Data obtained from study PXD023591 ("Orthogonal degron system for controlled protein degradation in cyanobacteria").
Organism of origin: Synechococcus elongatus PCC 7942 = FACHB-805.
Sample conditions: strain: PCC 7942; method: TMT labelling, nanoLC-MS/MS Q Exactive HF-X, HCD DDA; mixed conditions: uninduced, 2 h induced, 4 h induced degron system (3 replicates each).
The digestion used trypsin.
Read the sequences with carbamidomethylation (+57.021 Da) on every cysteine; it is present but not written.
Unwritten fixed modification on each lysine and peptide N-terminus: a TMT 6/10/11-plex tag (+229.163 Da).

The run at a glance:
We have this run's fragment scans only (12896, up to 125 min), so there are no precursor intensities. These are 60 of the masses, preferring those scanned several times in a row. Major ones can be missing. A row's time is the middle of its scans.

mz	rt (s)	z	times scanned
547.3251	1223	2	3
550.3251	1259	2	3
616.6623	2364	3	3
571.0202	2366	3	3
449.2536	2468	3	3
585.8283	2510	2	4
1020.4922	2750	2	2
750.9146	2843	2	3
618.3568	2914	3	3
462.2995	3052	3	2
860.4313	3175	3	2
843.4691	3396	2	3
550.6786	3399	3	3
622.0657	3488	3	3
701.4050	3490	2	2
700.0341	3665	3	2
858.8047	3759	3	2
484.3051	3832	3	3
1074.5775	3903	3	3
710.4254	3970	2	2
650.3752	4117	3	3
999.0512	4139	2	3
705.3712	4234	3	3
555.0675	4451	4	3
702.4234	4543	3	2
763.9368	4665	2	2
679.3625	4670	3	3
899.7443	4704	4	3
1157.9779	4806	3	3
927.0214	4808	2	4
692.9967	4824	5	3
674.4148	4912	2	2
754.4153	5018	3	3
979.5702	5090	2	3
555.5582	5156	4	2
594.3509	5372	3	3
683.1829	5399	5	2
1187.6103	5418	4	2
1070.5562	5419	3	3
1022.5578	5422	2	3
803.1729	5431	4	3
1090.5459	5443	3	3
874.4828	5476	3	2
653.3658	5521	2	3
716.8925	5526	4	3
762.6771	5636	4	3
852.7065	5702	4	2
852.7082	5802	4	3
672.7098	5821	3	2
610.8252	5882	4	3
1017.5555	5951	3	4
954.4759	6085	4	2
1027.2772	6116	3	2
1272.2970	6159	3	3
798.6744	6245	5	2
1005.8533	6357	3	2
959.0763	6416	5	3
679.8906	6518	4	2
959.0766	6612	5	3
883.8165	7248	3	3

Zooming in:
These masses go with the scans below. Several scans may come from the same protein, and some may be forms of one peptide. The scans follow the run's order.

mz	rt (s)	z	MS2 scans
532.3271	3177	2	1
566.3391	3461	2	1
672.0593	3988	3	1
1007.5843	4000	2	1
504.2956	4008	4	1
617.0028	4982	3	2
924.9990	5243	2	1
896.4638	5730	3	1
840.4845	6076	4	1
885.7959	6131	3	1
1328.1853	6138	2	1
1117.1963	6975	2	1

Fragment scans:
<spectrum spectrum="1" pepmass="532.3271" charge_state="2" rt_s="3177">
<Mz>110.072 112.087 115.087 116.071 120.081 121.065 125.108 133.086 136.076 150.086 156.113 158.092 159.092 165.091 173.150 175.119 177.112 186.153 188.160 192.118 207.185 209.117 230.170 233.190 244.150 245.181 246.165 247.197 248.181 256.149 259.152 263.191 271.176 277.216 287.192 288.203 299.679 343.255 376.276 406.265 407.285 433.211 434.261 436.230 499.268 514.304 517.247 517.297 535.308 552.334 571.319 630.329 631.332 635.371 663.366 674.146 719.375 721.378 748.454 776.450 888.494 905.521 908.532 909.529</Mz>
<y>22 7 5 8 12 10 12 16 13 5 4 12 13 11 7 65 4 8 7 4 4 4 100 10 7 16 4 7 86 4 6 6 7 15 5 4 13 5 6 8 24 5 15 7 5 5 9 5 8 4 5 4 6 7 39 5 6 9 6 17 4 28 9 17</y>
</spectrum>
Fragment ions: 112.087: imm. R-17, 120.081: imm. F, 158.092: y(1)-17, 175.119: y(1), 230.170: intact tag, 271.176: y(2)-17, 287.192: b(1), 288.203: y(2), 406.265: a(2), 434.261: b(2), 517.297: b(3)-18, 535.308: b(3), 635.371: a(4), 663.366: b(4), 748.454: a(5), 776.450: b(5)
Leading candidate: GFTQLLR (confident, 99%)

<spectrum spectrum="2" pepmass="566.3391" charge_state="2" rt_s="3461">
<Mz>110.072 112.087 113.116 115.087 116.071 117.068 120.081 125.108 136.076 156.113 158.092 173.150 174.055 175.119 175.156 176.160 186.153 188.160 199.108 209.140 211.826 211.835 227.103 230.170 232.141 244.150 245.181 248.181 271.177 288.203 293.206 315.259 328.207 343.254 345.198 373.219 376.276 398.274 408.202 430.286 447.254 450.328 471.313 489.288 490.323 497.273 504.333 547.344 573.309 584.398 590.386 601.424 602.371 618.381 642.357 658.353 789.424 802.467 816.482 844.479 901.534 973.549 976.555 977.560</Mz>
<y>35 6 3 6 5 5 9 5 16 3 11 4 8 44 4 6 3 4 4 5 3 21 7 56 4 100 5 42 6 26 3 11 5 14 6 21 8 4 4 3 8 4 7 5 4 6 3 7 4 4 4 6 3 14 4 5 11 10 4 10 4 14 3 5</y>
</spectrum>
Fragment ions: 112.087: imm. R-17, 120.081: imm. F, 158.092: y(1)-17, 175.119: y(1), 230.170: intact tag, 271.177: y(2)-17, 288.203: y(2), 315.259: a(1), 343.254: b(1), 490.323: b(2), 497.273: y(4)-17, 547.344: b(3), 590.386: a(4), 618.381: b(4), 642.357: y(6), 789.424: y(7), 816.482: a(6), 844.479: b(6)
Leading candidate: IFGAPELR (confident, 99%)

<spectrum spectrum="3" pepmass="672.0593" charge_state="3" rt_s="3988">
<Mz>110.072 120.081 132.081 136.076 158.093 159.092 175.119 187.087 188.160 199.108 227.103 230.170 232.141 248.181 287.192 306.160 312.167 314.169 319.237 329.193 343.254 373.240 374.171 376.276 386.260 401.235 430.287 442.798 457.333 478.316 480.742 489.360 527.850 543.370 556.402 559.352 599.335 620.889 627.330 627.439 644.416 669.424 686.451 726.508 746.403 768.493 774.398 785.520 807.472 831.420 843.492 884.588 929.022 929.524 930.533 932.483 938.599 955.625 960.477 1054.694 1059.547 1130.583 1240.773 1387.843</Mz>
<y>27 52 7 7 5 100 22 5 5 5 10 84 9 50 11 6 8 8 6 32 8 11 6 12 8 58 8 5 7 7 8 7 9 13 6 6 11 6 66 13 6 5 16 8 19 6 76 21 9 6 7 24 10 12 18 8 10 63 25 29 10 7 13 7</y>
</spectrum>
Fragment ions: 120.081: imm. F, 158.093: y(1)-17, 159.092: imm. W, 175.119: y(1), 199.108: int. PE-28, 227.103: int. PE, 230.170: intact tag, 232.141: y(2), 287.192: b(1), 312.167: y(3)-17, 329.193: y(3), 373.240: a(2), 374.171: int. PEF, 401.235: b(2), 442.798: y(6)^2, 457.333: int. VK, 478.316: y(7)^2, 527.850: y(8)^2, 556.402: int. VVK, 599.335: a(4), 620.889: y(9)^2, 627.330: b(4), 627.439: int. AVVK, 669.424: y(4)-17, 686.451: y(4), 746.403: a(5), 768.493: y(5)-17, 774.398: b(5), 785.520: y(5), 807.472: y(12)^2, 843.492: b(11)^2, 884.588: y(6), 932.483: a(6), 938.599: y(7)-17, 955.625: y(7), 960.477: b(6), 1054.694: y(8), 1059.547: b(7), 1130.583: b(8), 1240.773: y(9), 1387.843: y(10)
Leading candidate: GNPEFWVAVVKPGR (confident, 99%)

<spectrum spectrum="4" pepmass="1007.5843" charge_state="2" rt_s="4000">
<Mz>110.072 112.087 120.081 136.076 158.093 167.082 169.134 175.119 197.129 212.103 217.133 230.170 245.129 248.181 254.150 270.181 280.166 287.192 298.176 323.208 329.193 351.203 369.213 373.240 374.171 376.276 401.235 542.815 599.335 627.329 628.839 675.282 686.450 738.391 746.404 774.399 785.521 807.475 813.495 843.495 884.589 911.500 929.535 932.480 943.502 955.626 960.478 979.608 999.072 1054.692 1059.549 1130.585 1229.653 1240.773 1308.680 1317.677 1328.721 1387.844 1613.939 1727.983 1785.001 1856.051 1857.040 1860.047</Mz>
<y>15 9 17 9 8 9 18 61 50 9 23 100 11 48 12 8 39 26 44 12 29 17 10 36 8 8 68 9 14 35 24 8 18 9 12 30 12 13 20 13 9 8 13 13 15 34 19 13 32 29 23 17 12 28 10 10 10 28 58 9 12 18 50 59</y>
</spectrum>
The same neutral mass as scan 3, at another charge and at about the same time. Recurring here: that scan's y(4), y(5), y(6), y(7), y(8), y(9), y(10) and y(12)^2.
Fragment ions: 112.087: imm. R-17, 120.081: imm. F, 158.093: y(1)-17, 175.119: y(1), 212.103: int. NP, 230.170: intact tag, 270.181: int. VAV, 287.192: b(1), 329.193: y(3), 373.240: a(2), 374.171: int. PEF, 401.235: b(2), 599.335: a(4), 627.329: b(4), 686.450: y(4), 746.404: a(5), 774.399: b(5), 785.521: y(5), 807.475: y(12)^2, 843.495: b(11)^2, 884.589: y(6), 932.480: a(6), 955.626: y(7), 960.478: b(6), 999.072: parent-17^2, 1054.692: y(8), 1059.549: b(7), 1130.585: b(8), 1229.653: b(9), 1240.773: y(9), 1328.721: b(10), 1387.844: y(10), 1613.939: y(12), 1727.983: y(13)
Leading candidate: GNPEFWVAVVKPGR (confident, 99%)

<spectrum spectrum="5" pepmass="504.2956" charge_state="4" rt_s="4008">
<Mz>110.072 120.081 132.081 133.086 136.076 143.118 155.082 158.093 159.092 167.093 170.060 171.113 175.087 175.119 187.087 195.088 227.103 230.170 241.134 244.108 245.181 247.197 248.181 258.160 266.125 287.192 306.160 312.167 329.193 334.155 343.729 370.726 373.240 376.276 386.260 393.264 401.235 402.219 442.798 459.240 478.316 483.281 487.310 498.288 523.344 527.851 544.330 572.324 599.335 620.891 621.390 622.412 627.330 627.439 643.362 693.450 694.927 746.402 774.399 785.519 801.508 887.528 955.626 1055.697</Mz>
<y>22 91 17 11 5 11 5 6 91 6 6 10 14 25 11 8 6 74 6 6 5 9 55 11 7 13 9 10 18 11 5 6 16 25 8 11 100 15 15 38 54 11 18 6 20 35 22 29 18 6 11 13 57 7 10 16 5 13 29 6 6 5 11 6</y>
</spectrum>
Same neutral mass as scan 4, at another charge and at about the same time. Recurring here: that scan's b(1), b(2), b(4), b(5), y(1), y(3), y(5) and y(7).
Fragment ions: 120.081: imm. F, 143.118: int. VA-28, 155.082: int. PG, 158.093: y(1)-17, 159.092: imm. W, 171.113: int. VA, 175.119: y(1), 227.103: int. PE, 230.170: intact tag, 287.192: b(1), 306.160: int. FW-28, 312.167: y(3)-17, 329.193: y(3), 334.155: int. FW, 343.729: y(4)^2, 373.240: a(2), 393.264: y(5)^2, 401.235: b(2), 442.798: y(6)^2, 478.316: y(7)^2, 498.288: b(3), 527.851: y(8)^2, 599.335: a(4), 620.891: y(9)^2, 627.330: b(4), 627.439: int. AVVK, 746.402: a(5), 774.399: b(5), 785.519: y(5), 955.626: y(7)
Leading candidate: GNPEFWVAVVKPGR (confident, 99%)
Probably mixed in: GDGIAQGWLGHAVFK [z=4] - 376.276: y(1), 402.219: b(2), 459.240: b(3), 523.344: y(2), 572.324: b(4), 622.412: y(3), 643.362: b(5), 693.450: y(4), 887.528: y(6)

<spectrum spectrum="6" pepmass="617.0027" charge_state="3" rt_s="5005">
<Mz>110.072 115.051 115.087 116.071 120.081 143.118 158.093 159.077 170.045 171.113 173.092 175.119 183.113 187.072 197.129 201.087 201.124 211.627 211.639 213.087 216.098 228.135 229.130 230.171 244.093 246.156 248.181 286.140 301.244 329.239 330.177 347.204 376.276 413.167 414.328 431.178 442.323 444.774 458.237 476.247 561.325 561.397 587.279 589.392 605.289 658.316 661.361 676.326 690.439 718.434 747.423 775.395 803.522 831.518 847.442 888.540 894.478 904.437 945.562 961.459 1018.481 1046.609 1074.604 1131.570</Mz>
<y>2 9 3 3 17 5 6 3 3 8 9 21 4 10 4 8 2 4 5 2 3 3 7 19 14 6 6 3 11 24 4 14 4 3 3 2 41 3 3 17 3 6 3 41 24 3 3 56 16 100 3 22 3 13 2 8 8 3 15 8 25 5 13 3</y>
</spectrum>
Fragment ions: 115.051: int. GG, 120.081: imm. F, 143.118: int. IG-28, 158.093: y(1)-17, 159.077: int. GE-28, 171.113: int. IG, 173.092: int. TA, 175.119: y(1), 187.072: int. GE, 201.087: int. AE, 228.135: int. IGG, 229.130: y(2)-17, 230.171: intact tag, 244.093: int. GGE, 246.156: y(2), 286.140: int. GEV, 301.244: a(1), 329.239: b(1), 330.177: y(3)-17, 347.204: y(3), 414.328: a(2), 431.178: int. AEET, 442.323: b(2), 458.237: y(4)-18, 476.247: y(4), 561.397: a(3), 587.279: y(5)-18, 589.392: b(3), 605.289: y(5), 658.316: y(6)-18, 676.326: y(6), 690.439: a(4), 718.434: b(4), 775.395: y(7), 803.522: a(5), 831.518: b(5), 888.540: b(6), 904.437: y(8), 945.562: b(7), 961.459: y(9), 1018.481: y(10), 1046.609: a(8), 1074.604: b(8), 1131.570: y(11)
Leading candidate: VLFEIGGEVAEETAR (confident, 99%)

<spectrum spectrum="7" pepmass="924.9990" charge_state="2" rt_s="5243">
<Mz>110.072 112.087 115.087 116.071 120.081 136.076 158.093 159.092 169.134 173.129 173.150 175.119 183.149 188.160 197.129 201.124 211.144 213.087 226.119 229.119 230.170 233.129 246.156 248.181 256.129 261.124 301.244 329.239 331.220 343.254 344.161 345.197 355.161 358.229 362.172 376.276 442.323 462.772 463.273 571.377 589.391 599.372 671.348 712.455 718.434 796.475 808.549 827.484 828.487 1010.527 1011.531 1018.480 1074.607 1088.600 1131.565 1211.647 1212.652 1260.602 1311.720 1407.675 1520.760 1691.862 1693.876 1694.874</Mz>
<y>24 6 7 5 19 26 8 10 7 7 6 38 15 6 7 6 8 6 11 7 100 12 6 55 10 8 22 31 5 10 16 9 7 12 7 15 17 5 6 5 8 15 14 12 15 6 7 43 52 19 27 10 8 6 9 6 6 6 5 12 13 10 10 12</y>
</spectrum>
The same neutral mass as scan 6, at another charge, but 4 min later. Shared peaks include that scan's b(2), b(3), b(4), b(8), y(1), y(2), y(10) and y(11).
Fragment ions: 112.087: imm. R-17, 120.081: imm. F, 158.093: y(1)-17, 175.119: y(1), 230.170: intact tag, 246.156: y(2), 301.244: a(1), 329.239: b(1), 442.323: b(2), 571.377: b(3)-18, 589.391: b(3), 718.434: b(4), 1018.480: y(10), 1074.607: b(8), 1131.565: y(11), 1260.602: y(12), 1407.675: y(13), 1520.760: y(14)
Leading candidate: VLFEIGGEVAEETAR (confident, 99%)
Probably mixed in: LAGGAIDPYTATVVSIPIEPQEAAR [z=3] - 599.372: b(5), 671.348: y(6), 712.455: b(6), 827.484: b(7), 1010.527: y(9)

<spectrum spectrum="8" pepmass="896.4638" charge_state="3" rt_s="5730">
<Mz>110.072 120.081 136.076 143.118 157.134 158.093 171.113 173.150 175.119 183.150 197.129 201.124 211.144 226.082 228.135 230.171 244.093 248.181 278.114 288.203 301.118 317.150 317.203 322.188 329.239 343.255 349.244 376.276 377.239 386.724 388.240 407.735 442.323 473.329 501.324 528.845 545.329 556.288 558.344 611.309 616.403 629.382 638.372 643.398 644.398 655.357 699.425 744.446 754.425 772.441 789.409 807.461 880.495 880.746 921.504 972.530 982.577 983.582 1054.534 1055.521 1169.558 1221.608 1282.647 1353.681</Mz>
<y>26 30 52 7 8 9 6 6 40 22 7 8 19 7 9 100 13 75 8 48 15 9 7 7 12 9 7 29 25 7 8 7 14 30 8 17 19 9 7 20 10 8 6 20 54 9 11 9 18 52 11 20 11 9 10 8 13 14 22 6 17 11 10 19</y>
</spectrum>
Fragment ions: 120.081: imm. F, 136.076: imm. Y, 158.093: y(1)-17, 175.119: y(1), 230.171: intact tag, 322.188: y(2), 349.244: a(1), 377.239: b(1), 545.329: b(3), 556.288: y(4), 616.403: a(4), 644.398: b(4), 655.357: y(5), 754.425: y(6), 807.461: b(5), 921.504: b(6), 1054.534: y(9), 1169.558: y(10), 1221.608: b(9), 1282.647: y(11), 1353.681: y(12)
Leading candidate: FPAVYNENGIALDGQDVVAYFR (confident, 99%)

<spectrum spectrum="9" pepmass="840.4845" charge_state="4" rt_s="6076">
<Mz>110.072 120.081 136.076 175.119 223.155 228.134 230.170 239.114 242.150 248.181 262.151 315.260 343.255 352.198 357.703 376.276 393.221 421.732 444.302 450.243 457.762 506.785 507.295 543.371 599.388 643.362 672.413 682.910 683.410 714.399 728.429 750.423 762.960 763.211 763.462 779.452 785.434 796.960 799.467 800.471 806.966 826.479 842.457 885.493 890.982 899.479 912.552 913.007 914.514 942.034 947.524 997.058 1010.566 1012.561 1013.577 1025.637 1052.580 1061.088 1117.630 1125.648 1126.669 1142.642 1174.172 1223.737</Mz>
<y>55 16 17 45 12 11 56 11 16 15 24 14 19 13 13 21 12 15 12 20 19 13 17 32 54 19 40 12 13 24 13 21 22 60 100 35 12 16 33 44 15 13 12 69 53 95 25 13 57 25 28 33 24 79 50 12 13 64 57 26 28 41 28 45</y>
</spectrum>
Fragment ions: 175.119: y(1), 228.134: int. GGL, 230.170: intact tag, 262.151: y(2), 643.362: b(4), 714.399: b(5), 785.434: b(6), 842.457: b(7), 890.982: y(16)^2, 899.479: b(8), 947.524: y(17)^2, 997.058: y(18)^2, 1012.561: b(9), 1052.580: y(19)-17^2, 1061.088: y(19)^2, 1117.630: y(20)^2, 1125.648: b(10), 1142.642: y(10), 1174.172: y(21)^2
Leading candidate: QGVEAAGGLLIQVLPQAARDPELVSLLESR (probable, 90%)

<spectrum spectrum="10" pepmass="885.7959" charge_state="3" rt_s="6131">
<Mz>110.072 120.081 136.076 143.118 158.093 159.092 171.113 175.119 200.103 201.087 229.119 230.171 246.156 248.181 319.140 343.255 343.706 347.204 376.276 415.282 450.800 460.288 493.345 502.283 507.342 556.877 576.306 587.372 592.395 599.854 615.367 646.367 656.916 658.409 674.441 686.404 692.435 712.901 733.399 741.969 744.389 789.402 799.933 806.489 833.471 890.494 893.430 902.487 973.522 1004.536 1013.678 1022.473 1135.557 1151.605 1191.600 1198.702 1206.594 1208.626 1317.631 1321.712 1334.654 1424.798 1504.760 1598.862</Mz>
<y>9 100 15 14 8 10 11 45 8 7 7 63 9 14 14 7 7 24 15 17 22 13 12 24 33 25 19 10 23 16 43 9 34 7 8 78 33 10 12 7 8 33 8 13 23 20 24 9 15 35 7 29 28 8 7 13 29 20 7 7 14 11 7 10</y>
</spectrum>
Fragment ions: 120.081: imm. F, 143.118: int. GL-28, 158.093: y(1)-17, 159.092: imm. W, 171.113: int. GL, 175.119: y(1), 200.103: int. QA, 230.171: intact tag, 246.156: y(2), 319.140: int. FGN, 347.204: y(3), 460.288: y(4), 502.283: b(3), 587.372: a(4), 615.367: b(4), 646.367: y(5), 658.409: a(5), 686.404: b(5), 733.399: y(6), 833.471: b(6), 890.494: b(7), 893.430: y(7), 1004.536: b(8), 1022.473: y(8), 1135.557: y(9), 1151.605: b(9), 1191.600: b(10)-17, 1206.594: y(10), 1208.626: b(10), 1317.631: y(11)-17, 1321.712: b(11), 1334.654: y(11), 1504.760: y(13)
Leading candidate: GNTLAFGNFGLQALECSWITAR (confident, 99%)

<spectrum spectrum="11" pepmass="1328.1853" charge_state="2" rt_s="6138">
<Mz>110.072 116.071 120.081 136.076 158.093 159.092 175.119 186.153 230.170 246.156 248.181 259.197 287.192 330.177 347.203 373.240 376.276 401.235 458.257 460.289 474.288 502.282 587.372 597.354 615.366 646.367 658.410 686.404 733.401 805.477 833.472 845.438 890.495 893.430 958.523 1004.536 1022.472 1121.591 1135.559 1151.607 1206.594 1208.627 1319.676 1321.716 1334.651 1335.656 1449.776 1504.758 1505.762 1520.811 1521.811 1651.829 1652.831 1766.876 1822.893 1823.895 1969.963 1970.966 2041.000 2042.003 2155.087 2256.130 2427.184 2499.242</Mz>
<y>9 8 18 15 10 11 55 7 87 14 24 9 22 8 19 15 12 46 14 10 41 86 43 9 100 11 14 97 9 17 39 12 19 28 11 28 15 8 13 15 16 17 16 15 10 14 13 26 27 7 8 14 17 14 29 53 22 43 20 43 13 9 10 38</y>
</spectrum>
The same neutral mass as scan 10, at another charge and at about the same time. The peaks in common include that scan's y(5), y(6), y(7), y(8), y(9), y(10), y(11) and y(13).
Fragment ions: 120.081: imm. F, 158.093: y(1)-17, 159.092: imm. W, 175.119: y(1), 230.170: intact tag, 246.156: y(2), 259.197: a(1), 287.192: b(1), 330.177: y(3)-17, 347.203: y(3), 373.240: a(2), 401.235: b(2), 460.289: y(4), 474.288: a(3), 502.282: b(3), 587.372: a(4), 597.354: b(4)-18, 615.366: b(4), 646.367: y(5), 658.410: a(5), 686.404: b(5), 733.401: y(6), 805.477: a(6), 833.472: b(6), 890.495: b(7), 893.430: y(7), 1004.536: b(8), 1022.472: y(8), 1135.559: y(9), 1151.607: b(9), 1206.594: y(10), 1208.627: b(10), 1319.676: parent-17^2, 1321.716: b(11), 1334.651: y(11), 1335.656: y(11) isotope, 1449.776: b(12), 1504.758: y(13), 1505.762: y(13) isotope, 1520.811: b(13), 1521.811: b(13) isotope, 1651.829: y(14), 1652.831: y(14) isotope, 1822.893: y(16), 1823.895: y(16) isotope, 1969.963: y(17), 1970.966: y(17) isotope, 2041.000: y(18), 2042.003: y(18) isotope
Leading candidate: GNTLAFGNFGLQALECSWITAR (confident, 99%)

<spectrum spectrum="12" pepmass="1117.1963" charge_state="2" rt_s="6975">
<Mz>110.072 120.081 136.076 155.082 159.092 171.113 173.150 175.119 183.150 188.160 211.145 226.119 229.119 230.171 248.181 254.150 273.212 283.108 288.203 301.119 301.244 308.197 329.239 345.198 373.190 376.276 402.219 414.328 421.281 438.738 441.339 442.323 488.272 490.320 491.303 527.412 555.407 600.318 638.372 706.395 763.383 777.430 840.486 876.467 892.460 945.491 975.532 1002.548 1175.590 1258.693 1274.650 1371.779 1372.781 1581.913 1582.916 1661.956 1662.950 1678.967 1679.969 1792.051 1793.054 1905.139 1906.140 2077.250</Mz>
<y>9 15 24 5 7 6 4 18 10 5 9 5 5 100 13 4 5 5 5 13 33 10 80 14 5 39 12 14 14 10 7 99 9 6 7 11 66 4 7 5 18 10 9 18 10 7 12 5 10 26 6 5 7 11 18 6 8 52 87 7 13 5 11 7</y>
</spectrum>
Fragment ions: 120.081: imm. F, 155.082: int. PG, 171.113: int. VA, 175.119: y(1), 183.150: int. LP-28, 211.145: int. LP, 230.171: intact tag, 254.150: int. PGV, 301.244: a(1), 308.197: int. LPP, 329.239: b(1), 414.328: a(2), 421.281: int. ILPP, 442.323: b(2), 527.412: a(3), 555.407: b(3), 892.460: y(9), 1258.693: y(13), 1371.779: y(14), 1372.781: y(14) isotope, 1581.913: y(16), 1582.916: y(16) isotope, 1678.967: y(17), 1679.969: y(17) isotope, 1792.051: y(18), 1793.054: y(18) isotope, 1905.139: y(19)
Leading candidate: VILPPILPGVLAGVAQGFSR (probable, 90%)

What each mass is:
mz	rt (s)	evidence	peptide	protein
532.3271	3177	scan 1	GFTQLLR	hslO
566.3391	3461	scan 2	IFGAPELR	hslO
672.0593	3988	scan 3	GNPEFWVAVVKPGR	rplP
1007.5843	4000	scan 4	GNPEFWVAVVKPGR	rplP
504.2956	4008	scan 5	GNPEFWVAVVKPGR	rplP
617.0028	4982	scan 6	VLFEIGGEVAEETAR	rplP
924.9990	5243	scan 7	VLFEIGGEVAEETAR	rplP
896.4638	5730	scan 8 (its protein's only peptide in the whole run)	FPAVYNENGIALDGQDVVAYFR	YHS domain protein (Q31M18) (rests on one peptide)
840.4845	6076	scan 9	QGVEAAGGLLIQVLPQAARDPELVSLLESR	hslO
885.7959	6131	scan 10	GNTLAFGNFGLQALECSWITAR	rplP
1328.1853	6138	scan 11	GNTLAFGNFGLQALECSWITAR	rplP
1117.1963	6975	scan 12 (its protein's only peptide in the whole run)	VILPPILPGVLAGVAQGFSR	cysT (rests on one peptide)

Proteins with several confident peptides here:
- Scans 1, 2 and 9: 3 peptides of 33 kDa chaperonin (hslO, Q31QS8). These scans cover residues 167-196, 202-208 and 252-259 of its 297 residues.
- Scans 3, 4, 5, 6, 7, 10 and 11: 3 peptides of Large ribosomal subunit protein uL16 (rplP, Q31L14). These scans cover residues 24-45 and 88-116 of its 142 residues.